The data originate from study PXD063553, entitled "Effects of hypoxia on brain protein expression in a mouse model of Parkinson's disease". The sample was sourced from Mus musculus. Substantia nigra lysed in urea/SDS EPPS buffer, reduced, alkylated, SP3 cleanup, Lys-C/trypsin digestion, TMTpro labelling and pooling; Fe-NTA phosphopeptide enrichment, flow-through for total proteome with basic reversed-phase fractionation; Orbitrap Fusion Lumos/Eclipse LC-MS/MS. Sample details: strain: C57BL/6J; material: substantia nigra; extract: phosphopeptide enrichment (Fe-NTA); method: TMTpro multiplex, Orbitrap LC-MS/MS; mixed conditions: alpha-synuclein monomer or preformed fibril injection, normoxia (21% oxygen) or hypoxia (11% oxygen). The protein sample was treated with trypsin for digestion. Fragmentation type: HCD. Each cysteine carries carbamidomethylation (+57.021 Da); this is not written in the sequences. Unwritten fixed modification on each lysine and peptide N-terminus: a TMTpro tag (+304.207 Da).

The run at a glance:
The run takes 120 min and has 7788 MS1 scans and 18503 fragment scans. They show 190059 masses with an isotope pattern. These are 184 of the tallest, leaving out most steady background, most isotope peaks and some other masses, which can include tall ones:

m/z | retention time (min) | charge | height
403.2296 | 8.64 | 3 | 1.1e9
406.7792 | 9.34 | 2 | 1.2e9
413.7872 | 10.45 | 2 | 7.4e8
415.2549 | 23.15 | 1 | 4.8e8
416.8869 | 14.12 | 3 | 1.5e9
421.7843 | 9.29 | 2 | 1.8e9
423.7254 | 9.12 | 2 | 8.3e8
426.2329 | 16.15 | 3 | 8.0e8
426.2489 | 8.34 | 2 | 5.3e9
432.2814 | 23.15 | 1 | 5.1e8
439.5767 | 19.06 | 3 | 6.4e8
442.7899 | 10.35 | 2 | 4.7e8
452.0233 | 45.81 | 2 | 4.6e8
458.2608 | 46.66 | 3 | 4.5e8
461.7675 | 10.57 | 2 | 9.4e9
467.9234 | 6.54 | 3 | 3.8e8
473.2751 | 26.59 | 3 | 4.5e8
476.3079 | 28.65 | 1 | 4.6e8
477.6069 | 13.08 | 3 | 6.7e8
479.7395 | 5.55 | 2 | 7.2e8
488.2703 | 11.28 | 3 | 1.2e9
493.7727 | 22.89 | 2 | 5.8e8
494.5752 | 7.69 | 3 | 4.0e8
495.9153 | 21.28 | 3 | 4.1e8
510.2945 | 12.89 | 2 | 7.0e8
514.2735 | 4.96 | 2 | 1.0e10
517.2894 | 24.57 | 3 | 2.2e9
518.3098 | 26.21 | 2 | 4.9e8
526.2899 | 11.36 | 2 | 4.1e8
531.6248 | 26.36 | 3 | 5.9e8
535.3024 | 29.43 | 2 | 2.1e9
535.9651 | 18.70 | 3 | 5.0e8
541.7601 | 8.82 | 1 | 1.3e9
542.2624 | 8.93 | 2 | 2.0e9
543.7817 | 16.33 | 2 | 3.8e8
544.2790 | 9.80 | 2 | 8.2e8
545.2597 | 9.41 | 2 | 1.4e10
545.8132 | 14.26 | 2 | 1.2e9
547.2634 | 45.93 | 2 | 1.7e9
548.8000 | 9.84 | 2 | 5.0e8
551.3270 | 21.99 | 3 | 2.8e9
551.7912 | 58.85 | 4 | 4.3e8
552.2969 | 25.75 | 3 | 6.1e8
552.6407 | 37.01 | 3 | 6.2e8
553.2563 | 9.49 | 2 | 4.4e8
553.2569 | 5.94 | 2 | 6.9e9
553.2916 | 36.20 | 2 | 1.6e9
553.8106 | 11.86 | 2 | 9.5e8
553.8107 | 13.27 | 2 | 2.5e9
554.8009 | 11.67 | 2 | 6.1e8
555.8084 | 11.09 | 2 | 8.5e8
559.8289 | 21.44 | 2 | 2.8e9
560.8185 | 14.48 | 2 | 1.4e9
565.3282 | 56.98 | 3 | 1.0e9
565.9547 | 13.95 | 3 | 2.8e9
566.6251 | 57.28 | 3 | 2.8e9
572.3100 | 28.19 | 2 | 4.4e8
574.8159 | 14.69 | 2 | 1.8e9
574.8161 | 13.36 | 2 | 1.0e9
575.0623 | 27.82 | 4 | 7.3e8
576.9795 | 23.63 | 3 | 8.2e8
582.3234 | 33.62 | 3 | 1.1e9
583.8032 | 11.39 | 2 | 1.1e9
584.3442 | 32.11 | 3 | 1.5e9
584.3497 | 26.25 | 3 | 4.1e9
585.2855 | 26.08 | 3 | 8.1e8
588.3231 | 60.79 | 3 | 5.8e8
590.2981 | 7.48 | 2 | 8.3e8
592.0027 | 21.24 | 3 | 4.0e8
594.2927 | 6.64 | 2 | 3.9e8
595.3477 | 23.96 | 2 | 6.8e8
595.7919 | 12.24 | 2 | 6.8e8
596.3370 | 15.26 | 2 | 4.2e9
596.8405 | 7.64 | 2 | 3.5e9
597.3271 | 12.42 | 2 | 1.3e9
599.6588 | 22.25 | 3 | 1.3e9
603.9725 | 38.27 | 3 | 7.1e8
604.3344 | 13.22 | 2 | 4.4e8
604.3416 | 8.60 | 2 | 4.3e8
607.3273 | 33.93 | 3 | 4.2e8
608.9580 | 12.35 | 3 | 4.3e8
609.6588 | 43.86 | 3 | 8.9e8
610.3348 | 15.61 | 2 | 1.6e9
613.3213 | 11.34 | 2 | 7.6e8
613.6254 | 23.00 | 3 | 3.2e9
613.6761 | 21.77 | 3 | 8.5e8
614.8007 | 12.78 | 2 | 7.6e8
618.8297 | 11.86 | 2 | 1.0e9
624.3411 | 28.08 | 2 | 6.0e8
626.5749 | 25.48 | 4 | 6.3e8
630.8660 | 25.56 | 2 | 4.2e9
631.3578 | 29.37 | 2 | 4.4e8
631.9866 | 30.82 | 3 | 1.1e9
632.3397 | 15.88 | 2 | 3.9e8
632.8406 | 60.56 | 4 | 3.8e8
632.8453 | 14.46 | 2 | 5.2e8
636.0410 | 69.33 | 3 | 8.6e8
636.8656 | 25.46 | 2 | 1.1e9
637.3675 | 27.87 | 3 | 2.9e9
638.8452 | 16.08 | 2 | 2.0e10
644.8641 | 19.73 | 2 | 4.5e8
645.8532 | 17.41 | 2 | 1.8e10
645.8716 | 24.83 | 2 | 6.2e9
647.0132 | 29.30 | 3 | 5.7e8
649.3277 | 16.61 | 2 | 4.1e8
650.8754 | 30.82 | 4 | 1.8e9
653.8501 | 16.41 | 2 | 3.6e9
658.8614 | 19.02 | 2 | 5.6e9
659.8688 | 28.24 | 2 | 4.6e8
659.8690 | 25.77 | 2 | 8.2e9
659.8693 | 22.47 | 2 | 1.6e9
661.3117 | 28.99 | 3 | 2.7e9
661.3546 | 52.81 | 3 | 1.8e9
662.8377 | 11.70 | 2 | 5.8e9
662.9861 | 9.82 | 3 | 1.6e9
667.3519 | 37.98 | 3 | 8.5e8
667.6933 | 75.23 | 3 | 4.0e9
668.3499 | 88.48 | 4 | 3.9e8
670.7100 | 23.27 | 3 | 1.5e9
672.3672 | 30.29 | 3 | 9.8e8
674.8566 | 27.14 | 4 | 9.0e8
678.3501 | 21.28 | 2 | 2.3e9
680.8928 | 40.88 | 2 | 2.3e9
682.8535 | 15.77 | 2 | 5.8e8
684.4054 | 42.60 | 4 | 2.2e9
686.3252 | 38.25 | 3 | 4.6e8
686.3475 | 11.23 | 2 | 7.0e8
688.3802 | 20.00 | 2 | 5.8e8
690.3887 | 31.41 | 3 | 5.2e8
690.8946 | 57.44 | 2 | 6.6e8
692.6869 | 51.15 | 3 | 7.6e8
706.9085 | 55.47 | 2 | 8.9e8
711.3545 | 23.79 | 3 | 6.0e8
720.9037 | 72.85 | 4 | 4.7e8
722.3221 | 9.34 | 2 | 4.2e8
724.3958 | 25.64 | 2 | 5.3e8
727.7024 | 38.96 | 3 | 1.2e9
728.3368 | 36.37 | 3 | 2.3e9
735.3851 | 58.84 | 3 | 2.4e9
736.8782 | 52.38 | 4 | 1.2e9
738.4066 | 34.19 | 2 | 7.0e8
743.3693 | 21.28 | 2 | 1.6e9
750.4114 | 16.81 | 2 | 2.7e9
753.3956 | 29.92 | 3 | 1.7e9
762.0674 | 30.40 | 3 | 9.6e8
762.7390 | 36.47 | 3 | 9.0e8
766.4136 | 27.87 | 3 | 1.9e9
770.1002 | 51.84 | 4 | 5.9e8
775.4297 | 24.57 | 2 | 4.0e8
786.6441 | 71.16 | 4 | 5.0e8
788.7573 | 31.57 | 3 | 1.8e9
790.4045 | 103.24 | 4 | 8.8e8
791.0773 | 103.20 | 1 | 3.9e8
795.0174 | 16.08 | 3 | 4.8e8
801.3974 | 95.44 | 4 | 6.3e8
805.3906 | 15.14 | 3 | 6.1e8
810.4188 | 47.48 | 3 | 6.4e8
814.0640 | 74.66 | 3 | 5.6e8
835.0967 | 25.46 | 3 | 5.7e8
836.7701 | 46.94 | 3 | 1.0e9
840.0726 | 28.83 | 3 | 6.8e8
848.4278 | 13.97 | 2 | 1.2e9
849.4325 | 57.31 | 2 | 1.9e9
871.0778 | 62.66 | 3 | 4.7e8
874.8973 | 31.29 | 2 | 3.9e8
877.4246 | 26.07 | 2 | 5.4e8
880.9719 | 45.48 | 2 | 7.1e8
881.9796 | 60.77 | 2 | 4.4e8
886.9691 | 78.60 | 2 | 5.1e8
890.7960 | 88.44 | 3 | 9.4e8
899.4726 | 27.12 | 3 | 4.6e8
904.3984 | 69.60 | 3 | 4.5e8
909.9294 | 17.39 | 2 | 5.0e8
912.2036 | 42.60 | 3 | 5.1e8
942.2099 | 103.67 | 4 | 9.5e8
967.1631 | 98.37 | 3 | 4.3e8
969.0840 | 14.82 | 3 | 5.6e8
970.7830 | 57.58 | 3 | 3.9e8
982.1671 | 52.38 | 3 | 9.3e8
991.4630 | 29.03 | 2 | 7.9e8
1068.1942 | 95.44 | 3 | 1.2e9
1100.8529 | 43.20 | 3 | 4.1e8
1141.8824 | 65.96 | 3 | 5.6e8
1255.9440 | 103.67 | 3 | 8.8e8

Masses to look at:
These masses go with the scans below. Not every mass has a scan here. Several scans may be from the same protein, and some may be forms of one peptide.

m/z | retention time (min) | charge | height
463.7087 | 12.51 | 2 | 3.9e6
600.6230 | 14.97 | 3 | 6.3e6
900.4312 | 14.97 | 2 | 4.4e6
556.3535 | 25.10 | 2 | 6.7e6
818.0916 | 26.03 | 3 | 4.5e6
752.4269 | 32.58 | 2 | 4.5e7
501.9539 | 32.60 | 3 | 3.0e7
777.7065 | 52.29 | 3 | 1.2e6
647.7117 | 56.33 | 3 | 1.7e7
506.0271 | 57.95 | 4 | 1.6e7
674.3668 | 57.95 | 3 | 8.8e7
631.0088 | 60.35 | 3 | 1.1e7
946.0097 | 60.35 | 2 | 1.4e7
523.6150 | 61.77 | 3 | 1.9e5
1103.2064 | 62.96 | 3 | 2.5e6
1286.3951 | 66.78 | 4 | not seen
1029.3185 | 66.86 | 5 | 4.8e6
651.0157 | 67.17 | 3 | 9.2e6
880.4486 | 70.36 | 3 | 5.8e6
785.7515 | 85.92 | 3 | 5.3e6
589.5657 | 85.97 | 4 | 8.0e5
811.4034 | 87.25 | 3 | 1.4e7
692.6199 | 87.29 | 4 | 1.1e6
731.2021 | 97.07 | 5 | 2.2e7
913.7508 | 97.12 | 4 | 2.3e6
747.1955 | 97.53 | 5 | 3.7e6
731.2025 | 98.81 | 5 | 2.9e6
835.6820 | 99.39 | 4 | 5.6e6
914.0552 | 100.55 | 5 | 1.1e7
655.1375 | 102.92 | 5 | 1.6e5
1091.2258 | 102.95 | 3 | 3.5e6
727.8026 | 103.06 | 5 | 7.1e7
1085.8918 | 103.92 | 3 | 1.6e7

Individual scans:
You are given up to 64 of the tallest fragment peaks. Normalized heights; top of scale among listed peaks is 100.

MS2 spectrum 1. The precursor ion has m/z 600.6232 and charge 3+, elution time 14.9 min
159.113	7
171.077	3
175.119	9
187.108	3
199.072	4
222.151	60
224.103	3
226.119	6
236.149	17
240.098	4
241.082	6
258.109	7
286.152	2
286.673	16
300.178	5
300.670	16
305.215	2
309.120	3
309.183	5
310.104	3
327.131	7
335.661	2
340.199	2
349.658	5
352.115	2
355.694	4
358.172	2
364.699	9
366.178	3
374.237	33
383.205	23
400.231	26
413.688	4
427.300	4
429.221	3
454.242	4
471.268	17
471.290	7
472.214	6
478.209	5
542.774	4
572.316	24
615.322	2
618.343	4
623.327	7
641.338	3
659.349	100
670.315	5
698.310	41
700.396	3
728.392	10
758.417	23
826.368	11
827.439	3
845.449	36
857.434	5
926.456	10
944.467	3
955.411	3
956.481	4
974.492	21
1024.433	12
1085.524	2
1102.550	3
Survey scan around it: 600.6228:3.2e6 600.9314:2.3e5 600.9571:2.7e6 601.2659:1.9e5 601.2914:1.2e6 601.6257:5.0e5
Peptide: S[Phospho]PEQESVSTAPQR, 0.99
Fragment matches:
- 159.113: internal SV-CO
- 175.119: y1+
- 187.108: internal SV
- 226.119: internal PQ
- 240.098: internal EQ-H2O
- 258.109: internal EQ
- 286.152: y2-NH3+
- 305.215: cleaved tag
- 383.205: y3-NH3+
- 400.231: y3+
- 454.242: y4-NH3+
- 471.268: y4+
- 471.290: b2-H3PO4+
- 472.214: b1+
- 542.774: y10-H2O++
- 572.316: y5+
- 641.338: y6-H2O+
- 659.349: y6+
- 670.315: a3+
- 698.310: b3+
- 728.392: b4-H3PO4+
- 758.417: y7+
- 826.368: b4+
- 827.439: y8-H2O+
- 845.449: y8+
- 857.434: b5-H3PO4+
- 944.467: b6-H3PO4+
- 955.411: b5+
- 956.481: y9-H2O+
- 974.492: y9+
- 1024.433: b6-H2O+
- 1085.524: y10-NH3+
- 1102.550: y10+

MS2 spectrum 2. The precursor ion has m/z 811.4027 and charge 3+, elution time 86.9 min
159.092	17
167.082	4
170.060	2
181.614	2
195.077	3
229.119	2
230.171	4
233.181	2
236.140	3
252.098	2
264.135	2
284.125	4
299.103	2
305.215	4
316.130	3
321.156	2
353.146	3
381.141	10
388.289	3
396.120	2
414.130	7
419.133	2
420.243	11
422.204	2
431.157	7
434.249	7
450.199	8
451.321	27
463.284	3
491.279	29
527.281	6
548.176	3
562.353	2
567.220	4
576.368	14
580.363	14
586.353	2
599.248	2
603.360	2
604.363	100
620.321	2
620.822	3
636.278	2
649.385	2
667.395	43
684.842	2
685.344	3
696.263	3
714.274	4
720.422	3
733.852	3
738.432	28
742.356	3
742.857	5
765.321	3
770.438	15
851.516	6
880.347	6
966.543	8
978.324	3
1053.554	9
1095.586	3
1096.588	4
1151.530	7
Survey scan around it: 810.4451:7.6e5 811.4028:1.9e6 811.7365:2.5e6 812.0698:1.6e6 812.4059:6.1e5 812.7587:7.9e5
Peptide: DALPS[Phospho]PGEWEDLASEK, 0.99
Fragment matches:
- 159.092: immonium W
- 229.119: internal DL
- 284.125: internal PGE
- 305.215: cleaved tag
- 316.130: internal EW
- 419.133: internal PS[Phospho]PG
- 420.243: b1+
- 431.157: internal WED
- 451.321: y1+
- 463.284: a2+
- 491.279: b2+
- 548.176: internal PS[Phospho]PGE
- 562.353: y2-H2O+
- 576.368: a3+
- 580.363: y2+
- 586.353: b3-H2O+
- 599.248: internal PGEWE
- 604.363: b3+
- 649.385: y3-H2O+
- 667.395: y3+
- 714.274: internal PGEWED
- 720.422: y4-H2O+
- 738.432: y4+
- 770.438: b5-H3PO4+
- 851.516: y5+
- 966.543: y6+
- 1053.554: b8-H3PO4+
- 1095.586: y7+
- 1096.588: y7+ iso1
- 1151.530: b8+

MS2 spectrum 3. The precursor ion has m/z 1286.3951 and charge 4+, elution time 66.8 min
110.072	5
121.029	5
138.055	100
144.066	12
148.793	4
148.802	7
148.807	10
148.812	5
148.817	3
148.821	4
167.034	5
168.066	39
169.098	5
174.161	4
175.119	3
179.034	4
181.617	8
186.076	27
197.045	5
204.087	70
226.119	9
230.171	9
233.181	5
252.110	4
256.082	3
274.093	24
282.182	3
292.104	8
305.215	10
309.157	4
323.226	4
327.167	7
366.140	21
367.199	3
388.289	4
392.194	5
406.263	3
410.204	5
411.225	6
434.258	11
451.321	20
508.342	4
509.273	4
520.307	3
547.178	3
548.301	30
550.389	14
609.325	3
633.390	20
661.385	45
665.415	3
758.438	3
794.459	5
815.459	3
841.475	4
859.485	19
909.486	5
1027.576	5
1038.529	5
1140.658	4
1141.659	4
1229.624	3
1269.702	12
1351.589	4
Peptide: ENIPTPALEPQTTVIHNPDGNKESTES[Phospho]SNTTIEDEDVK, 0.15; alternatively ENIPTPALEPQTTVIHNPDGNKES[Phospho]TESSNTTIEDEDVK, 0.15; alternatively ENIPTPALEPQTTVIHNPDGNKESTESS[Phospho]NTTIEDEDVK, 0.15; alternatively ENIPTPALEPQTTVIHNPDGNKESTESSNTT[Phospho]IEDEDVK, 0.10
The site of the modification is ambiguous.
Fragment matches for the leading candidate:
- 110.072: immonium H
- 282.182: internal PAL
- 305.215: cleaved tag
- 309.157: internal PQT-H2O
- 327.167: internal PQT
- 367.199: internal PTPA
- 406.263: a1+
- 411.225: internal PALE
- 434.258: b1+
- 451.321: y1+
- 520.307: a2+
- 548.301: b2+
- 550.389: y2+
- 609.325: internal PTPALE
- 633.390: a3+
- 661.385: b3+
- 665.415: y3+
- 758.438: b4+
- 794.459: y4+
- 841.475: b5-H2O+
- 859.485: b5+
- 909.486: y5+
- 1027.576: b7+
- 1038.529: y6+
- 1140.658: b8+
- 1141.659: b8+ iso1
- 1269.702: b9+

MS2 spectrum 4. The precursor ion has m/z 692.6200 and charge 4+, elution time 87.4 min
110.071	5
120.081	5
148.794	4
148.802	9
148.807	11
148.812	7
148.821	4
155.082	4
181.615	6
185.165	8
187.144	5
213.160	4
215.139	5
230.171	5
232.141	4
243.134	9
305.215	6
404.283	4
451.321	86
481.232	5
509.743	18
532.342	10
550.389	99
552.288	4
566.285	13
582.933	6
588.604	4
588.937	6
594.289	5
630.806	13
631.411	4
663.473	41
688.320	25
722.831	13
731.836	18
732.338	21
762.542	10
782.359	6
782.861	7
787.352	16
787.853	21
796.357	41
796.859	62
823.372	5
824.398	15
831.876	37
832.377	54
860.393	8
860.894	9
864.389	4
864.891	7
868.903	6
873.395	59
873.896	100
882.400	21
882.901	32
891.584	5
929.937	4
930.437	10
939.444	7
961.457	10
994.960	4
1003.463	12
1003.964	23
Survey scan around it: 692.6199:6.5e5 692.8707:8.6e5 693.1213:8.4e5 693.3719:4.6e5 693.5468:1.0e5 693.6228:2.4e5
Peptide: CEVMHGIEDSEATLEVIVK, 0.99
Fragment matches:
- 110.071: immonium H
- 185.165: internal VI-CO
- 187.144: internal TL-CO
- 213.160: internal VI
- 215.139: internal TL
- 243.134: internal IE
- 305.215: cleaved tag
- 451.321: y1+
- 481.232: b5++
- 509.743: b6++
- 550.389: y2+
- 566.285: b7++
- 594.289: b2+
- 630.806: b8++
- 663.473: y3+
- 688.320: b9++
- 722.831: b10-H2O++
- 731.836: b10++
- 732.338: b10++ iso1
- 762.542: y4+
- 787.352: b11-H2O++
- 787.853: b11-H2O++ iso1
- 796.357: b11++
- 796.859: b11++ iso1
- 824.398: b4+
- 831.876: b12++
- 832.377: b12++ iso1
- 873.395: b13-H2O++
- 873.896: b13-H2O++ iso1
- 882.400: b13++
- 882.901: b13++ iso1
- 891.584: y5+
- 929.937: b14-H2O++
- 961.457: b5+
- 1003.463: b15++
- 1003.964: b15++ iso1

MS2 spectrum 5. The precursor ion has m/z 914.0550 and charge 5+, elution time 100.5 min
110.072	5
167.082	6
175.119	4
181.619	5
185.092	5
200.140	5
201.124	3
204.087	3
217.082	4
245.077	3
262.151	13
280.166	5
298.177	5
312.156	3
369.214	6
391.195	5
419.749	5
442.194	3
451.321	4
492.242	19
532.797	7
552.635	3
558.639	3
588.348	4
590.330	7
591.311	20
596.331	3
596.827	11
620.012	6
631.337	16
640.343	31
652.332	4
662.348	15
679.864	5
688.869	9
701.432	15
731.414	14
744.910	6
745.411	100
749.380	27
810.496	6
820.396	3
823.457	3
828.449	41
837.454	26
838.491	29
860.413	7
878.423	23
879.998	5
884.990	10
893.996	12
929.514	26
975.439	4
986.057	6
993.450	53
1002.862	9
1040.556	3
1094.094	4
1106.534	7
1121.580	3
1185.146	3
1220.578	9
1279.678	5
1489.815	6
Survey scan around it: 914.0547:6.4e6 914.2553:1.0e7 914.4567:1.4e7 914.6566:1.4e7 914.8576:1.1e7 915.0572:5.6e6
Peptide: unassigned

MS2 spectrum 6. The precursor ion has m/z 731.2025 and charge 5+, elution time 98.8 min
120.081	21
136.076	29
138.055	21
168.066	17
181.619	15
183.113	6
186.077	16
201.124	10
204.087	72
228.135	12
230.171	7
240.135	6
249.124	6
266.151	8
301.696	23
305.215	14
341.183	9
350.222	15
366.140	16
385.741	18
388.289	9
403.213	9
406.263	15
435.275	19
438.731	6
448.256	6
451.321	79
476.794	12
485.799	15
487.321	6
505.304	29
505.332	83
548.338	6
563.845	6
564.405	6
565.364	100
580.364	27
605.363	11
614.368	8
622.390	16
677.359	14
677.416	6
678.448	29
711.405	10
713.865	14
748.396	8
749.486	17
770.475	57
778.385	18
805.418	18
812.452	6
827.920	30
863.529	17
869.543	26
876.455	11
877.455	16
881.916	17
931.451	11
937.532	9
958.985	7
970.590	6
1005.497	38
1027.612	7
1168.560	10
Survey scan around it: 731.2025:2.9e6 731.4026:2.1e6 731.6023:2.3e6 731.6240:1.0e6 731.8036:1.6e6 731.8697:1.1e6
Peptide: TVPPAVTGVTFLSGGQSEEEASINLNAINK, 0.90
Fragment matches:
- 120.081: immonium F
- 266.151: internal PPA
- 305.215: cleaved tag
- 406.263: b1+
- 451.321: y1+
- 487.321: b2-H2O+
- 505.332: b2+
- 548.338: y2-NH3+
- 565.364: y2+
- 678.448: y3+
- 749.486: y4+
- 770.475: b5+
- 863.529: y5+
- 869.543: b6+
- 970.590: b7+
- 1027.612: b8+

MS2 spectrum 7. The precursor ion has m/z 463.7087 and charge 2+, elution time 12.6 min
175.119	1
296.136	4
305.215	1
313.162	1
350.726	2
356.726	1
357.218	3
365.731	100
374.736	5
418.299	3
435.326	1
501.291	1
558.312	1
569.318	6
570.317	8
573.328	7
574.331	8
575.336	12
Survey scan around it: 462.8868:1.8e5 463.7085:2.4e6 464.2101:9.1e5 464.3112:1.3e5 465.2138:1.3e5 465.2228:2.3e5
Peptide: no confident match

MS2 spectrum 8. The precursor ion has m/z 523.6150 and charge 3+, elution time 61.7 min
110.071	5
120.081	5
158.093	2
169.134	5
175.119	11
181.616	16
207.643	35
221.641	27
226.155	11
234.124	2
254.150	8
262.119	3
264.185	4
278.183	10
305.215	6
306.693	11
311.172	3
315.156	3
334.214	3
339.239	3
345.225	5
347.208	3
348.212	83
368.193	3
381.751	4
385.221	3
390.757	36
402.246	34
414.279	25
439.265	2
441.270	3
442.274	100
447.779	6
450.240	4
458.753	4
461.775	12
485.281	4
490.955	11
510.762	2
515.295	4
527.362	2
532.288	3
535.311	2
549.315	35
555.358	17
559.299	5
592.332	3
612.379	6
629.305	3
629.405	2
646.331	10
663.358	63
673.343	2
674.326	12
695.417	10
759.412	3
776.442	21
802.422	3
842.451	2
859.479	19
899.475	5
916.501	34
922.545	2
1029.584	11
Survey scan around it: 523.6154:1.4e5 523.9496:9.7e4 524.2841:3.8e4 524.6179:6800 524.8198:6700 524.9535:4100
Peptide: HLGT[Phospho]LNFGGIR, 0.99
Fragment matches:
- 110.071: immonium H
- 120.081: immonium F
- 158.093: y1-NH3+
- 175.119: y1+
- 221.641: b1++
- 234.124: internal NF-CO
- 262.119: internal NF
- 278.183: b2++
- 305.215: cleaved tag
- 306.693: b3++
- 345.225: y3+
- 348.212: b4-H3PO4++
- 385.221: y4-NH3+
- 402.246: y4+
- 414.279: a1+
- 442.274: b1+
- 458.753: y9-H3PO4++
- 461.775: b6-H3PO4++
- 490.955: precursor-H3PO4+++
- 510.762: b6++
- 515.295: y10-H3PO4++
- 527.362: a2+
- 532.288: y5-NH3+
- 535.311: b7-H3PO4++
- 549.315: y5+
- 555.358: b2+
- 592.332: b9-H3PO4++
- 612.379: b3+
- 646.331: y6-NH3+
- 663.358: y6+
- 695.417: b4-H3PO4+
- 759.412: y7-NH3+
- 776.442: y7+
- 859.479: y8-H3PO4+
- 916.501: y9-H3PO4+
- 922.545: b6-H3PO4+
- 1029.584: y10-H3PO4+

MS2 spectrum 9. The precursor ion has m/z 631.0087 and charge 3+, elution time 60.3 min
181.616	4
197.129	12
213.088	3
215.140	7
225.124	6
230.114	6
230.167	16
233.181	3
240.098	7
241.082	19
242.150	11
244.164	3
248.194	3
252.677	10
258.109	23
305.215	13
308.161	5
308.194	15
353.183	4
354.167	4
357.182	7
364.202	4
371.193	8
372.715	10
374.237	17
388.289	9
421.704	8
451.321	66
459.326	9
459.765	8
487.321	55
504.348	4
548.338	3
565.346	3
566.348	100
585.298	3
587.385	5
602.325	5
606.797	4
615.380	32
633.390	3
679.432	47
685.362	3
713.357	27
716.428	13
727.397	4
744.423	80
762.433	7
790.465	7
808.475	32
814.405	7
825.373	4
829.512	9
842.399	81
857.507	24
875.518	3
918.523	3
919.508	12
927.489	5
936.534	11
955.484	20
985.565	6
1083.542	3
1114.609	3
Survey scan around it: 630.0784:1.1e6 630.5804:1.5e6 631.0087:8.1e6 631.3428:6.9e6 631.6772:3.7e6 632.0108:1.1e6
Peptide: S[Phospho]IQEIQELDK, 0.99
Fragment matches:
- 230.114: internal QE-CO
- 240.098: internal QE-H2O
- 242.150: internal IQ
- 258.109: internal QE
- 305.215: cleaved tag
- 353.183: internal IQE-H2O
- 371.193: internal IQE
- 451.321: y1+
- 459.765: y5-H2O++
- 487.321: b2-H3PO4+
- 548.338: y2-H2O+
- 566.348: y2+
- 585.298: b2+
- 615.380: b3-H3PO4+
- 679.432: y3+
- 685.362: a3+
- 713.357: b3+
- 744.423: b4-H3PO4+
- 790.465: y4-H2O+
- 808.475: y4+
- 814.405: a4+
- 825.373: b4-NH3+
- 842.399: b4+
- 857.507: b5-H3PO4+
- 918.523: y5-H2O+
- 919.508: y5-NH3+
- 927.489: a5+
- 936.534: y5+
- 955.484: b5+
- 985.565: b6-H3PO4+
- 1083.542: b6+
- 1114.609: b7-H3PO4+

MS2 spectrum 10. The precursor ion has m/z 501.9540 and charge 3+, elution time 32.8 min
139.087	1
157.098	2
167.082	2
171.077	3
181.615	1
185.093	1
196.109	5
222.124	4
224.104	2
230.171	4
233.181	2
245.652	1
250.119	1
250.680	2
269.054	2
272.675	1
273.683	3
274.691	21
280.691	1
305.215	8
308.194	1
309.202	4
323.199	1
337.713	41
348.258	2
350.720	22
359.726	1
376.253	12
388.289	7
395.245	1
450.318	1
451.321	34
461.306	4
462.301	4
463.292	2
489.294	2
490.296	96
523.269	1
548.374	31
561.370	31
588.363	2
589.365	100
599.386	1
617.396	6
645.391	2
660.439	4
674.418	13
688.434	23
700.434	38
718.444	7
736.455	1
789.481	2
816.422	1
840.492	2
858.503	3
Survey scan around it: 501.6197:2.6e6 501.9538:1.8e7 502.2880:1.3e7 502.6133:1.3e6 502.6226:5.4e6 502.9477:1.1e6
Peptide: ANVVTS[Phospho]PK, 0.99
Fragment matches:
- 269.054: internal TS[Phospho]
- 274.691: y2++
- 305.215: cleaved tag
- 309.202: y3-H3PO4++
- 348.258: a1+
- 359.726: y4-H3PO4++
- 376.253: b1+
- 451.321: y1+
- 462.301: a2+
- 490.296: b2+
- 548.374: y2+
- 561.370: a3+
- 589.365: b3+
- 617.396: y3-H3PO4+
- 660.439: a4+
- 688.434: b4+
- 718.444: y4-H3PO4+
- 789.481: b5+
- 816.422: y4+
- 858.503: b6-H3PO4+

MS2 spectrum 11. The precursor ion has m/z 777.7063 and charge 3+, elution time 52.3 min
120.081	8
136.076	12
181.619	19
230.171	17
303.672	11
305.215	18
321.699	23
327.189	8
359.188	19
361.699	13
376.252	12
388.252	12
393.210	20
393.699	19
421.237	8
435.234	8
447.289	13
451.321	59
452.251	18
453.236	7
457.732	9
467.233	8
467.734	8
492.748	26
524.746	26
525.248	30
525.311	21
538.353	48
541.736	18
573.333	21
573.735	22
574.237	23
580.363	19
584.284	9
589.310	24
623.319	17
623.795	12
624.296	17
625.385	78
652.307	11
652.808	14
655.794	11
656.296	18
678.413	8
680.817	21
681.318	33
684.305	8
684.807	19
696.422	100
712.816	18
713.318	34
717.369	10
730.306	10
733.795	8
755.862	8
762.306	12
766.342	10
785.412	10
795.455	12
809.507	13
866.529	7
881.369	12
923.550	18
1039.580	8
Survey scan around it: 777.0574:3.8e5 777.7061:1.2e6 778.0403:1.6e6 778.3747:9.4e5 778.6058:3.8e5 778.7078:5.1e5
Peptide: M[Oxidation]HQS[Phospho]FDFDGGIASSK, 0.99
Fragment matches:
- 120.081: immonium F
- 305.215: cleaved tag
- 359.188: b3++
- 393.699: b4-H3PO4++
- 451.321: y1+
- 452.251: b1+
- 467.233: b5-H3PO4++
- 467.734: b5-H3PO4++ iso1
- 524.746: b6-H3PO4++
- 525.248: b6-H3PO4++ iso1
- 525.311: b2-CH4SO+
- 538.353: y2+
- 573.735: b6++
- 574.237: b6++ iso1
- 589.310: b2+
- 625.385: y3+
- 655.794: b8-H3PO4++
- 678.413: y4-H2O+
- 684.305: b9-H3PO4++
- 696.422: y4+
- 712.816: b10-H3PO4++
- 717.369: b3+
- 809.507: y5+
- 866.529: y6+
- 923.550: y7+

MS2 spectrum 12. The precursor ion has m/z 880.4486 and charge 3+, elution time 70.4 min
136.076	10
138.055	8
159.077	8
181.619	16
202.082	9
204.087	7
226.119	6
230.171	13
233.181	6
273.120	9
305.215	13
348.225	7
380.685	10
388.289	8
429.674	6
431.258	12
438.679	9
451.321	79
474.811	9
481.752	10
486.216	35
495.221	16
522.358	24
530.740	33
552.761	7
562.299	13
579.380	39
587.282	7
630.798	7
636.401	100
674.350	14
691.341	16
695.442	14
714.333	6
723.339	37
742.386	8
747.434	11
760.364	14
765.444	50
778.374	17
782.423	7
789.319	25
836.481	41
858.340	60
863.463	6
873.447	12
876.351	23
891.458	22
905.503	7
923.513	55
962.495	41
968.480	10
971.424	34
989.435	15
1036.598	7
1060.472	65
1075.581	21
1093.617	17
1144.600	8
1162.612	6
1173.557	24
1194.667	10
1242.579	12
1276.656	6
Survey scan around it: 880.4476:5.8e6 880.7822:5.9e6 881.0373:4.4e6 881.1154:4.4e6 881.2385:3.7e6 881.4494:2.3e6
Peptide: GS[Phospho]MESLALSNATGLSAEGGAK, 0.99
Fragment matches:
- 159.077: internal TG
- 202.082: internal SN
- 273.120: internal SNA
- 305.215: cleaved tag
- 431.258: b2-H3PO4+
- 451.321: y1+
- 522.358: y2+
- 562.299: b3-H3PO4+
- 579.380: y3+
- 636.401: y4+
- 691.341: b4-H3PO4+
- 747.434: y5-H2O+
- 765.444: y5+
- 778.374: b5-H3PO4+
- 789.319: b4+
- 836.481: y6+
- 858.340: b5-H2O+
- 876.351: b5+
- 891.458: b6-H3PO4+
- 905.503: y7-H2O+
- 923.513: y7+
- 962.495: b7-H3PO4+
- 971.424: b6-H2O+
- 989.435: b6+
- 1036.598: y8+
- 1060.472: b7+
- 1075.581: b8-H3PO4+
- 1093.617: y9+
- 1162.612: b9-H3PO4+
- 1173.557: b8+
- 1194.667: y10+
- 1242.579: b9-H2O+
- 1276.656: b10-H3PO4+

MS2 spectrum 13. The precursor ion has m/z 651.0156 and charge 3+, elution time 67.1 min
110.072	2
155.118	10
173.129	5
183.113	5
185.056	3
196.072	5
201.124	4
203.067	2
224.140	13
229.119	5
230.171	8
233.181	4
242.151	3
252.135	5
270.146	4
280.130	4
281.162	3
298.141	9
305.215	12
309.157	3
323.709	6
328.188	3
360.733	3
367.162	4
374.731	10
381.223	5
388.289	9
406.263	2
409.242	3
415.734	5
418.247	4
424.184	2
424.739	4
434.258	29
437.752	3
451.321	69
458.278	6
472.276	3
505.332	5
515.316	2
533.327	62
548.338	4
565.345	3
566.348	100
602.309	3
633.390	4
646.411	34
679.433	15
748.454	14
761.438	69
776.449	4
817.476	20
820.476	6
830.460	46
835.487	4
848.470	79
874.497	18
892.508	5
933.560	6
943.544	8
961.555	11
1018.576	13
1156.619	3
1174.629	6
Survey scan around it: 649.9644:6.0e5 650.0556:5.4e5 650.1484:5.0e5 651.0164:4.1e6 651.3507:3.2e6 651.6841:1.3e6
Peptide: EVLDSLGSS[Phospho]LDK, 0.98
Fragment matches:
- 173.129: internal SL-CO
- 183.113: internal SL-H2O
- 185.056: internal DS-H2O
- 201.124: internal SL
- 203.067: internal DS
- 229.119: internal LD
- 305.215: cleaved tag
- 328.188: internal VLD
- 374.731: y4-H3PO4++
- 406.263: a1+
- 418.247: y5-H3PO4++
- 434.258: b1+
- 451.321: y1+
- 505.332: a2+
- 515.316: b2-H2O+
- 533.327: b2+
- 548.338: y2-H2O+
- 566.348: y2+
- 646.411: b3+
- 679.433: y3+
- 748.454: y4-H3PO4+
- 761.438: b4+
- 820.476: a5+
- 830.460: b5-H2O+
- 835.487: y5-H3PO4+
- 848.470: b5+
- 892.508: y6-H3PO4+
- 933.560: a6+
- 943.544: b6-H2O+
- 961.555: b6+
- 1018.576: b7+
- 1174.629: b9-H3PO4+

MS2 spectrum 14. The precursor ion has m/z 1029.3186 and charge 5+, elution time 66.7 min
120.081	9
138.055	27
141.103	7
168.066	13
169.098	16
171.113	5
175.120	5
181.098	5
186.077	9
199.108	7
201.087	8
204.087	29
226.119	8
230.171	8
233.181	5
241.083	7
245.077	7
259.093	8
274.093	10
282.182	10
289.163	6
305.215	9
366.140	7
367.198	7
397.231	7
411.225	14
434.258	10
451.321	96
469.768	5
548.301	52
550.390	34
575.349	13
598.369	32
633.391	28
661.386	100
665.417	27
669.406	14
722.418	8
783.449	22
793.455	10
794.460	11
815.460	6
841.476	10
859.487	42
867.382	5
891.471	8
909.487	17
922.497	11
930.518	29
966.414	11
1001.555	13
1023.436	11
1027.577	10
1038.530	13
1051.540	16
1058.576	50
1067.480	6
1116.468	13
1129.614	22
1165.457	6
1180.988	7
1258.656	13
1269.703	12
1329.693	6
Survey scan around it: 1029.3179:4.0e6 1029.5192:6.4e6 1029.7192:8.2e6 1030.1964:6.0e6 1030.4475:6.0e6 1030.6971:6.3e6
Peptide: ENIPTPALEPQTTVIHNPDGNKES[Phospho]TESSNTTIEDEDVK, 0.15; alternatively ENIPTPALEPQTTVIHNPDGNKESTES[Phospho]SNTTIEDEDVK, 0.15; alternatively ENIPTPALEPQTTVIHNPDGNKESTESS[Phospho]NTTIEDEDVK, 0.15; alternatively ENIPTPALEPQTT[Phospho]VIHNPDGNKESTESSNTTIEDEDVK, 0.10
The site of the modification is ambiguous.
Fragment matches for the leading candidate:
- 141.103: internal PA-CO
- 169.098: internal PA
- 171.113: internal PT-CO
- 181.098: internal PT-H2O
- 199.108: internal PT
- 226.119: internal PQ
- 245.077: internal ED
- 282.182: internal PAL
- 305.215: cleaved tag
- 367.198: internal PTPA
- 411.225: internal PALE
- 434.258: b1+
- 451.321: y1+
- 548.301: b2+
- 550.390: y2+
- 633.391: a3+
- 661.386: b3+
- 665.417: y3+
- 794.460: y4+
- 841.476: b5-H2O+
- 859.487: b5+
- 891.471: y5-H2O+
- 909.487: y5+
- 1027.577: b7+
- 1038.530: y6+
- 1269.703: b9+

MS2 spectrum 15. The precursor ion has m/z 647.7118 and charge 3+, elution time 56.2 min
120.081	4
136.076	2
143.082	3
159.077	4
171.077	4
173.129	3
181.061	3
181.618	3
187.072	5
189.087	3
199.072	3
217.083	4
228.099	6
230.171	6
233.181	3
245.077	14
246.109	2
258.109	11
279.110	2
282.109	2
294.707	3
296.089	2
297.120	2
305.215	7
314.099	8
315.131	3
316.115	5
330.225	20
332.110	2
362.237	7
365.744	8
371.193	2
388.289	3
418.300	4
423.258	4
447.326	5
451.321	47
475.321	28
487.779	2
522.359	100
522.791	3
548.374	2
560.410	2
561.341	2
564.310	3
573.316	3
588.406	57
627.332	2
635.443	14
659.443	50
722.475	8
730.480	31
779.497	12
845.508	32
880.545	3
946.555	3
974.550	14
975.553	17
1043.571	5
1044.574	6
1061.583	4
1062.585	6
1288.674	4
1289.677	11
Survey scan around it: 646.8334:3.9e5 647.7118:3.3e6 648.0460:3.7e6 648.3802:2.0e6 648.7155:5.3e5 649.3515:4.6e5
Peptide: GILAADESTGSIAK, 0.99
Fragment matches:
- 143.082: internal AA
- 159.077: internal TG
- 171.077: internal ST-H2O
- 187.072: internal AD
- 189.087: internal ST
- 199.072: internal ES-H2O
- 217.083: internal ES
- 228.099: internal STG-H2O
- 245.077: internal DE
- 246.109: internal STG
- 258.109: internal AAD
- 305.215: cleaved tag
- 314.099: internal DES-H2O
- 316.115: internal ADE
- 332.110: internal DES
- 362.237: b1+
- 371.193: internal LAAD
- 447.326: a2+
- 451.321: y1+
- 475.321: b2+
- 522.359: y2+
- 560.410: a3+
- 588.406: b3+
- 635.443: y3+
- 659.443: b4+
- 722.475: y4+
- 730.480: b5+
- 779.497: y5+
- 845.508: b6+
- 880.545: y6+
- 946.555: a7+
- 974.550: b7+
- 975.553: b7+ iso1
- 1043.571: b8-H2O+
- 1061.583: b8+
- 1288.674: b11-H2O+

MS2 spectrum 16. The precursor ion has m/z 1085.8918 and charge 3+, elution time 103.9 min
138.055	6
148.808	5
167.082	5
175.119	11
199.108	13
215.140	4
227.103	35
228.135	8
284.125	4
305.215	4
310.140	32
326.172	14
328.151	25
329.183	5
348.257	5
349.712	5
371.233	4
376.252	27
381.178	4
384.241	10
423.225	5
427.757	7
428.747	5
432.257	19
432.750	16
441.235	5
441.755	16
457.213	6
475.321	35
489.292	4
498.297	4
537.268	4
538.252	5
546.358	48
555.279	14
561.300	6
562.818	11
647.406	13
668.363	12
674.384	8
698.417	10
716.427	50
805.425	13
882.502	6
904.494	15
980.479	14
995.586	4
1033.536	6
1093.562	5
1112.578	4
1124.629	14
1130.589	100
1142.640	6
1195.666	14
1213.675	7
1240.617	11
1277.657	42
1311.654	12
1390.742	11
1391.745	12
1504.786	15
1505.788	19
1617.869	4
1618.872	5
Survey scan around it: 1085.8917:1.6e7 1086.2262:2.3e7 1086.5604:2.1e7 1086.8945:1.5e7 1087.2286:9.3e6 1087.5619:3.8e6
Peptide: AVATS[Phospho]PSLEAPETLNLFPEVMLESGLR, 0.99
Fragment matches:
- 175.119: y1+
- 199.108: internal PE-CO
- 215.140: internal TL
- 227.103: internal PE
- 228.135: internal LN
- 305.215: cleaved tag
- 310.140: internal PET-H2O
- 326.172: internal PEV
- 328.151: internal PET
- 329.183: y6-NH3++
- 348.257: a1+
- 376.252: b1+
- 432.257: y4+
- 441.235: internal PETL
- 457.213: internal PEVM
- 475.321: b2+
- 546.358: b3+
- 555.279: internal PETLN
- 561.300: y5+
- 647.406: b4+
- 668.363: internal PETLNL
- 674.384: y6+
- 716.427: b5-H3PO4+
- 805.425: y7+
- 904.494: y8+
- 980.479: b7-H2O+
- 1033.536: y9+
- 1093.562: b8-H2O+
- 1112.578: y10-H2O+
- 1130.589: y10+
- 1142.640: b9-H3PO4+
- 1213.675: b10-H3PO4+
- 1240.617: b9+
- 1277.657: y11+
- 1311.654: b10+
- 1390.742: y12+
- 1391.745: y12+ iso1
- 1504.786: y13+
- 1505.788: y13+ iso1
- 1617.869: y14+
- 1618.872: y14+ iso1

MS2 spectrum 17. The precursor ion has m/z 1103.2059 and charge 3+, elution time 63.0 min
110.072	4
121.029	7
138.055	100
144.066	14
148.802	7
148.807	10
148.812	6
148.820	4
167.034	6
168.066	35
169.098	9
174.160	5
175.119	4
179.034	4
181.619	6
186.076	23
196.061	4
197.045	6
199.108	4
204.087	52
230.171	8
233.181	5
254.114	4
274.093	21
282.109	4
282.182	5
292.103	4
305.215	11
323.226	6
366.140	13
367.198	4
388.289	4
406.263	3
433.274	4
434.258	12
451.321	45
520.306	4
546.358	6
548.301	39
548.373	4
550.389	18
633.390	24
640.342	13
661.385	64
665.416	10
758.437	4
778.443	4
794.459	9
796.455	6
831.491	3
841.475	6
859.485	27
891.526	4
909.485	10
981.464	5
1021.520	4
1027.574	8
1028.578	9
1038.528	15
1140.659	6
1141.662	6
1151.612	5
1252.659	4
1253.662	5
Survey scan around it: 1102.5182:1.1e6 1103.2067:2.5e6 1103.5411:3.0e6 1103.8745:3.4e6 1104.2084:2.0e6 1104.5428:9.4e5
Peptide: ENIPTPALES[Phospho]TESSNTTIEDEDVK, 0.35; alternatively ENIPTPALESTES[Phospho]SNTTIEDEDVK, 0.25; alternatively ENIPTPALESTESS[Phospho]NTTIEDEDVK, 0.20; alternatively ENIPTPALEST[Phospho]ESSNTTIEDEDVK, 0.10
The site of the modification is ambiguous.
Fragment matches for the leading candidate:
- 169.098: internal PA
- 199.108: internal PT
- 282.182: internal PAL
- 305.215: cleaved tag
- 367.198: internal PTPA
- 406.263: a1+
- 434.258: b1+
- 451.321: y1+
- 520.306: a2+
- 548.301: b2+
- 550.389: y2+
- 633.390: a3+
- 661.385: b3+
- 665.416: y3+
- 758.437: b4+
- 794.459: y4+
- 831.491: a5+
- 841.475: b5-H2O+
- 859.485: b5+
- 909.485: y5+
- 1027.574: b7+
- 1028.578: b7+ iso1
- 1038.528: y6+
- 1140.659: b8+
- 1141.662: b8+ iso1
- 1151.612: y7+
- 1252.659: y8+
- 1253.662: y8+ iso1

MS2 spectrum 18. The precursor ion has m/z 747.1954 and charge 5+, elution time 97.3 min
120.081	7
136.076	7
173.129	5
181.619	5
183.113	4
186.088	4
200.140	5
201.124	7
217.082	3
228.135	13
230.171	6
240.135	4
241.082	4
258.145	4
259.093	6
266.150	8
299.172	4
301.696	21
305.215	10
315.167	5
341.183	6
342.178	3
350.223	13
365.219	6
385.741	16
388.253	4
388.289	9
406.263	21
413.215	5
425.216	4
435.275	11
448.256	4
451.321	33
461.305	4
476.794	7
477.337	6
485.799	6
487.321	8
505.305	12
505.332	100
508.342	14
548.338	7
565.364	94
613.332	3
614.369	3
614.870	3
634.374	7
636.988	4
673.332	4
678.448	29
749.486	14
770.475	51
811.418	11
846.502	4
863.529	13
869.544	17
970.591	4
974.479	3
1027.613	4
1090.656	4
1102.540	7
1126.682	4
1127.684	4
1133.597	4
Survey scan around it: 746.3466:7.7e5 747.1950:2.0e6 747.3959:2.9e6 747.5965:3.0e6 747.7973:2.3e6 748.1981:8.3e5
Peptide: TVPPAVTGVTFLSGGQS[Phospho]EEEASINLNAINK, 0.30; alternatively TVPPAVTGVTFLSGGQSEEEAS[Phospho]INLNAINK, 0.30; alternatively TVPPAVTGVTFLS[Phospho]GGQSEEEASINLNAINK, 0.25
The site of the modification is ambiguous.
Fragment matches for the leading candidate:
- 120.081: immonium F
- 173.129: internal VT-CO
- 183.113: internal VT-H2O
- 186.088: internal GQ
- 200.140: internal IN-CO
- 201.124: internal VT
- 228.135: internal IN
- 240.135: internal VTG-H2O
- 241.082: internal EE-H2O
- 258.145: internal VTG
- 259.093: internal EE
- 266.150: internal PPA
- 299.172: internal LNA
- 305.215: cleaved tag
- 315.167: internal SIN
- 342.178: internal NLN
- 365.219: internal VPPA
- 406.263: b1+
- 413.215: internal NLNA
- 451.321: y1+
- 477.337: a2+
- 487.321: b2-H2O+
- 505.332: b2+
- 548.338: y2-NH3+
- 565.364: y2+
- 678.448: y3+
- 749.486: y4+
- 770.475: b5+
- 846.502: y5-NH3+
- 863.529: y5+
- 869.544: b6+
- 970.591: b7+
- 1027.613: b8+
- 1090.656: y7+
- 1126.682: b9+
- 1127.684: b9+ iso1

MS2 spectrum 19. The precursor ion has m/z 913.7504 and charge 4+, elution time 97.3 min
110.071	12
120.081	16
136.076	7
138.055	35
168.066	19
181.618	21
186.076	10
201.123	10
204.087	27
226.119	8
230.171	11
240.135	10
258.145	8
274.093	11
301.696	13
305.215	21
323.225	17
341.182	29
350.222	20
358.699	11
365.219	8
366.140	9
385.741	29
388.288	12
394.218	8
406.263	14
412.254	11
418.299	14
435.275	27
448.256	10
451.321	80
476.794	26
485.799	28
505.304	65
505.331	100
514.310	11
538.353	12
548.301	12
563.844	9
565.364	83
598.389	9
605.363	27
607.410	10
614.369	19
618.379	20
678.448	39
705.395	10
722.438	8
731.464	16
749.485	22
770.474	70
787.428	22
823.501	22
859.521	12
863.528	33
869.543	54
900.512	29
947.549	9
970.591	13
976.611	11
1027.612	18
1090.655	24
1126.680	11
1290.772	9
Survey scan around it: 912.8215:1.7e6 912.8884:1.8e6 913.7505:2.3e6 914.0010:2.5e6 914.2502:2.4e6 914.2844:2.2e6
Same neutral mass as scan 6, in a different charge state, but 2 min earlier. Shared peaks include that scan's b6+, b7+, b8+, y1+, y2+, y3+, y4+ and y5+.
Peptide: TVPPAVTGVTFLSGGQSEEEASINLNAINK, 0.99
Fragment matches:
- 120.081: immonium F
- 201.123: internal VT
- 240.135: internal VTG-H2O
- 258.145: internal VTG
- 305.215: cleaved tag
- 365.219: internal VPPA
- 406.263: b1+
- 412.254: internal LNAI
- 451.321: y1+
- 505.331: b2+
- 565.364: y2+
- 678.448: y3+
- 749.485: y4+
- 770.474: b5+
- 863.528: y5+
- 869.543: b6+
- 970.591: b7+
- 976.611: y6+
- 1027.612: b8+
- 1090.655: y7+
- 1126.680: b9+
- 1290.772: y9+

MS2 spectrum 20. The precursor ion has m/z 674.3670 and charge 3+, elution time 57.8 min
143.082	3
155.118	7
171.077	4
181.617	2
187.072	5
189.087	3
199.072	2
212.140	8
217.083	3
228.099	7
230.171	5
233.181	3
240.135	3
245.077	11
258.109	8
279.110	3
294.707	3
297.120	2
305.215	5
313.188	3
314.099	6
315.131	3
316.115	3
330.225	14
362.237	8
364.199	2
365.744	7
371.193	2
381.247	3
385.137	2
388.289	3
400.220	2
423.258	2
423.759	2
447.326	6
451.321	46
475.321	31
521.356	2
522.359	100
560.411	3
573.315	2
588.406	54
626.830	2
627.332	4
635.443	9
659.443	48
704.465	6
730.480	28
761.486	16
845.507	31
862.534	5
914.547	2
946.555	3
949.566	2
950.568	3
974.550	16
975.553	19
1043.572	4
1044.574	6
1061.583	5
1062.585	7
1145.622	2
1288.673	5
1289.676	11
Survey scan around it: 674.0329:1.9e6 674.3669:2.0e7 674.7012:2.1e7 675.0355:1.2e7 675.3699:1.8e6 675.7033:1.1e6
Relative to scan 15, the neutral mass is about 79.97 Da heavier. The peaks in common include scan 15's b4+, b5+, b6+, b7+, b8+, y1+, y2+ and y3+.
Peptide: GILAADESTGS[Phospho]IAK, 0.99
Fragment matches:
- 143.082: internal AA
- 171.077: internal ST-H2O
- 187.072: internal AD
- 189.087: internal ST
- 199.072: internal ES-H2O
- 217.083: internal ES
- 245.077: internal DE
- 258.109: internal AAD
- 305.215: cleaved tag
- 316.115: internal ADE
- 362.237: b1+
- 371.193: internal LAAD
- 381.247: y5-H3PO4++
- 447.326: a2+
- 451.321: y1+
- 475.321: b2+
- 522.359: y2+
- 560.411: a3+
- 588.406: b3+
- 635.443: y3+
- 659.443: b4+
- 704.465: y4-H3PO4+
- 730.480: b5+
- 761.486: y5-H3PO4+
- 845.507: b6+
- 862.534: y6-H3PO4+
- 946.555: a7+
- 949.566: y7-H3PO4+
- 950.568: y7-H3PO4+ iso1
- 974.550: b7+
- 975.553: b7+ iso1
- 1043.572: b8-H2O+
- 1061.583: b8+
- 1288.673: b11-H3PO4+

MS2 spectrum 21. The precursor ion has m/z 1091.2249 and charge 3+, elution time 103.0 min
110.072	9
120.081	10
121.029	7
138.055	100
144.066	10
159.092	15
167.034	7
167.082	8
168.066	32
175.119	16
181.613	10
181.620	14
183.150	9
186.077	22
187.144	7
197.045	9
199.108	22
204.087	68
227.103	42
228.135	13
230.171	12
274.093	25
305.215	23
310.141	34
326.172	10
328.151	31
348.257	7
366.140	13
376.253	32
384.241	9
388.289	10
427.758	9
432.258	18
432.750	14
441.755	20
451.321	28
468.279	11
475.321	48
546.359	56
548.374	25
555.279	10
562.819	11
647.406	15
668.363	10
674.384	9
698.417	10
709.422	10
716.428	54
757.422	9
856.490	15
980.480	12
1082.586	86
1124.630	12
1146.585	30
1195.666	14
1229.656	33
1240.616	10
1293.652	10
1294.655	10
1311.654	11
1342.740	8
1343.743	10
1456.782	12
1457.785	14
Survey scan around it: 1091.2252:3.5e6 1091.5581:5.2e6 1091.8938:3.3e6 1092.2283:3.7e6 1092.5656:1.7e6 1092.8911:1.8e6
Relative to scan 16, this peptide measures about 16.00 Da heavier. Recurring here: that scan's b2+, b3+, b4+, b9+, b10+, y1+, y4+ and y6+. Moved by the same mass: scan 16's y10+ to 1146.585, y11+ to 1293.652.
Peptide: AVATS[Phospho]PSLEAPETLNLFPEVM[Oxidation]LESGLR, 0.90
Fragment matches:
- 120.081: immonium F
- 175.119: y1+
- 305.215: cleaved tag
- 310.141: internal PET-H2O
- 326.172: internal PEV
- 328.151: internal PET
- 348.257: a1+
- 376.253: b1+
- 432.258: y4+
- 475.321: b2+
- 546.359: b3+
- 555.279: internal PETLN
- 647.406: b4+
- 668.363: internal PETLNL
- 674.384: y6+
- 716.428: b5-H3PO4+
- 757.422: y7-CH4SO+
- 856.490: y8-CH4SO+
- 980.480: b7-H2O+
- 1082.586: y10-CH4SO+
- 1146.585: y10+
- 1229.656: y11-CH4SO+
- 1240.616: b9+
- 1293.652: y11+
- 1294.655: y11+ iso1
- 1311.654: b10+
- 1342.740: y12-CH4SO+
- 1343.743: y12-CH4SO+ iso1
- 1456.782: y13-CH4SO+
- 1457.785: y13-CH4SO+ iso1

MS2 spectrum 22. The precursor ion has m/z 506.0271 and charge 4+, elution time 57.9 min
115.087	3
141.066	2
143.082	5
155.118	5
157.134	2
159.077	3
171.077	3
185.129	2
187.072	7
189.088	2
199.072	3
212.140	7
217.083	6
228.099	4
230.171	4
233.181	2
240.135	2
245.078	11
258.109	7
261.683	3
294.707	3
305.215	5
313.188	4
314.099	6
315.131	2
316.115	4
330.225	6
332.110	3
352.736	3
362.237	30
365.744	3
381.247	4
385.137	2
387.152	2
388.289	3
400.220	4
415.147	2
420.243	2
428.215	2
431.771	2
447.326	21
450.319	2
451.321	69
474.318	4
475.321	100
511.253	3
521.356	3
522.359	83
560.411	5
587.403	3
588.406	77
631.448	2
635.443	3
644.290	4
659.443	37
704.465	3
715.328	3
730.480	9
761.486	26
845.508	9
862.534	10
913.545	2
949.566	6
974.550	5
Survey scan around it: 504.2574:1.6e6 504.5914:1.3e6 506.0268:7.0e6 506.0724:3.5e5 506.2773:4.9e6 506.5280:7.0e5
Same neutral mass as scan 20, in a different charge state and at about the same time. The peaks in common include that scan's b3+, b4+, b5+, b6+, b7+, y1+, y2+ and y3+.
Peptide: GILAADESTGS[Phospho]IAK, 0.99
Fragment matches:
- 115.087: internal AA-CO
- 141.066: internal TG-H2O
- 143.082: internal AA
- 157.134: internal LA-CO
- 159.077: internal TG
- 171.077: internal ST-H2O
- 185.129: internal LA
- 187.072: internal AD
- 189.088: internal ST
- 199.072: internal ES-H2O
- 217.083: internal ES
- 245.078: internal DE
- 258.109: internal AAD
- 261.683: y2++
- 305.215: cleaved tag
- 314.099: internal DES-H2O
- 316.115: internal ADE
- 332.110: internal DES
- 352.736: y4-H3PO4++
- 362.237: b1+
- 381.247: y5-H3PO4++
- 387.152: internal AADE
- 431.771: y6-H3PO4++
- 447.326: a2+
- 451.321: y1+
- 475.321: b2+
- 522.359: y2+
- 560.411: a3+
- 588.406: b3+
- 631.448: a4+
- 635.443: y3+
- 659.443: b4+
- 704.465: y4-H3PO4+
- 730.480: b5+
- 761.486: y5-H3PO4+
- 845.508: b6+
- 862.534: y6-H3PO4+
- 949.566: y7-H3PO4+
- 974.550: b7+

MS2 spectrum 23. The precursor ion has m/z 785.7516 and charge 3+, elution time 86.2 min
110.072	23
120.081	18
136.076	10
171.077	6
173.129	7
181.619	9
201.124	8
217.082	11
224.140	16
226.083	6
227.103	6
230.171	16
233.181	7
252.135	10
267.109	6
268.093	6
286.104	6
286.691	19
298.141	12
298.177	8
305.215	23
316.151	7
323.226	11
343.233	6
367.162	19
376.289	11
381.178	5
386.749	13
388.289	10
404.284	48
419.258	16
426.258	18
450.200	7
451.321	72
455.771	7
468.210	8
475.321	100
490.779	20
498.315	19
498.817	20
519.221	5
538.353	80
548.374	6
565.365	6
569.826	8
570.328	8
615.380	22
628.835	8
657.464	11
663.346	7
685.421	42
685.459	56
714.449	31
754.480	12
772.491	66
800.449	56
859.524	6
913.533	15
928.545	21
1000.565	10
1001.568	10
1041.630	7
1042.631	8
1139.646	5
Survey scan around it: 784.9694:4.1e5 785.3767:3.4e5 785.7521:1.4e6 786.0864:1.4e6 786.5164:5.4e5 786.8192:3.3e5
Peptide: VAPLSSS[Phospho]LDTSLDFSK, 0.90; alternatively VAPLSSSLDT[Phospho]SLDFSK, 0.05
The site of the modification is ambiguous.
Fragment matches for the leading candidate:
- 120.081: immonium F
- 173.129: internal LS-CO
- 201.124: internal LS
- 217.082: internal DT
- 298.141: internal SLD-H2O
- 298.177: internal PLS
- 305.215: cleaved tag
- 316.151: internal SLD
- 376.289: a1+
- 404.284: b1+
- 451.321: y1+
- 475.321: b2+
- 538.353: y2+
- 657.464: a4+
- 685.421: y3+
- 685.459: b4+
- 754.480: b5-H2O+
- 772.491: b5+
- 800.449: y4+
- 859.524: b6+
- 913.533: y5+
- 928.545: b7-H3PO4+
- 1000.565: y6+
- 1001.568: y6+ iso1
- 1041.630: b8-H3PO4+
- 1042.631: b8-H3PO4+ iso1

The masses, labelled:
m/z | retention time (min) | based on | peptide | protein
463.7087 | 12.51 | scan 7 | unknown | -
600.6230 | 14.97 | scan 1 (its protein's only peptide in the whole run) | S[Phospho]PEQESVSTAPQR | Spart (rests on one peptide)
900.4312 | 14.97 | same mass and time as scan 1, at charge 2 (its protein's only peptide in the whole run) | S[Phospho]PEQESVSTAPQR | Spart (rests on one peptide)
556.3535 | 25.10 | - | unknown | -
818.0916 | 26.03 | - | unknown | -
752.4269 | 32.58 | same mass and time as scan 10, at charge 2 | ANVVTS[Phospho]PK | Camk2d (or a close relative)
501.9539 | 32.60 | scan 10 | ANVVTS[Phospho]PK | Camk2d (or a close relative)
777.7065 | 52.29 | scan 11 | M[Oxidation]HQS[Phospho]FDFDGGIASSK | Prickle2
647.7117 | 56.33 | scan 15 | GILAADESTGSIAK | Aldoa
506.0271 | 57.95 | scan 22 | GILAADESTGS[Phospho]IAK | Aldoa
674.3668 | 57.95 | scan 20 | GILAADESTGS[Phospho]IAK | Aldoa
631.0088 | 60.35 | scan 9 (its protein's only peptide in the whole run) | S[Phospho]IQEIQELDK | Arhgdia (rests on one peptide)
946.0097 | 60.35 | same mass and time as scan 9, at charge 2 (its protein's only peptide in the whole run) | S[Phospho]IQEIQELDK | Arhgdia (rests on one peptide)
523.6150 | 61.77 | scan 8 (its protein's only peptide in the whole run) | HLGT[Phospho]LNFGGIR | Atp6v0a1 (rests on one peptide)
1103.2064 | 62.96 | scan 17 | ENIPTPALES[Phospho]TESSNTTIEDEDVK (site uncertain) | a variant or close relative of Camk2d
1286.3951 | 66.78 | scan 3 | ENIPTPALEPQTTVIHNPDGNKESTES[Phospho]SNTTIEDEDVK (only a guess) | Camk2d, if the peptide is right
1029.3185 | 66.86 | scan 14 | ENIPTPALEPQTTVIHNPDGNKES[Phospho]TESSNTTIEDEDVK (only a guess) | Camk2d, if the peptide is right
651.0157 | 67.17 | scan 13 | EVLDSLGSS[Phospho]LDK | Ncoa7
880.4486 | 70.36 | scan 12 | GS[Phospho]MESLALSNATGLSAEGGAK | Prickle2
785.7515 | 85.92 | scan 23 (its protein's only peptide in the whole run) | VAPLSSS[Phospho]LDTSLDFSK (site uncertain) | Uvrag (rests on one peptide)
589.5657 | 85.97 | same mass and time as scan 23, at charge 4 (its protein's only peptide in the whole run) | VAPLSSS[Phospho]LDTSLDFSK (site uncertain) | Uvrag (rests on one peptide)
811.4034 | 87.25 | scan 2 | DALPS[Phospho]PGEWEDLASEK | Ncoa7
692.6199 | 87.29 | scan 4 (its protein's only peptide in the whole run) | CEVMHGIEDSEATLEVIVK | Acan (rests on one peptide)
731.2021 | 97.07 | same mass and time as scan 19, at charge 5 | TVPPAVTGVTFLSGGQSEEEASINLNAINK | Aldoa
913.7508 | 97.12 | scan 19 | TVPPAVTGVTFLSGGQSEEEASINLNAINK | Aldoa
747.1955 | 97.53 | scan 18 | TVPPAVTGVTFLSGGQS[Phospho]EEEASINLNAINK (site uncertain) | Aldoa
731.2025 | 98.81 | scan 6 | TVPPAVTGVTFLSGGQSEEEASINLNAINK | Aldoa
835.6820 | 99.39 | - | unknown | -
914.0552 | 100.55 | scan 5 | unknown | -
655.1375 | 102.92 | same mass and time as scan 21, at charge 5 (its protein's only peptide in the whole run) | AVATS[Phospho]PSLEAPETLNLFPEVM[Oxidation]LESGLR | Gprin2 (rests on one peptide)
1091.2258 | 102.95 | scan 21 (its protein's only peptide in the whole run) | AVATS[Phospho]PSLEAPETLNLFPEVM[Oxidation]LESGLR | Gprin2 (rests on one peptide)
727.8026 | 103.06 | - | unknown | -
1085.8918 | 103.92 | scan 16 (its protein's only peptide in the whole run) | AVATS[Phospho]PSLEAPETLNLFPEVMLESGLR | Gprin2 (rests on one peptide)

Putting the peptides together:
- Scans 2 and 13: 2 peptides of Ncoa7 protein (Ncoa7, B9EIW5). These scans cover residues 294-309 and 593-604 of its 932 residues.
- Scans 6, 15, 18, 19, 20 and 22: 2 peptides of Fructose-bisphosphate aldolase A (Aldoa, P05064). These scans cover residues 29-42 and 260-289 of its 364 residues.
- Scans 10 and 17: 2 peptides of Isoform 4 of Calcium/calmodulin-dependent protein kinase type II subunit delta (Camk2d, Q6PHZ2-5) or of its close relatives. Scans 3 and 14 may belong here too.
- Scans 11 and 12: 2 peptides of Prickle-like protein 2 (Prickle2, Q80Y24). These scans cover residues 543-563 and 640-654 of its 845 residues.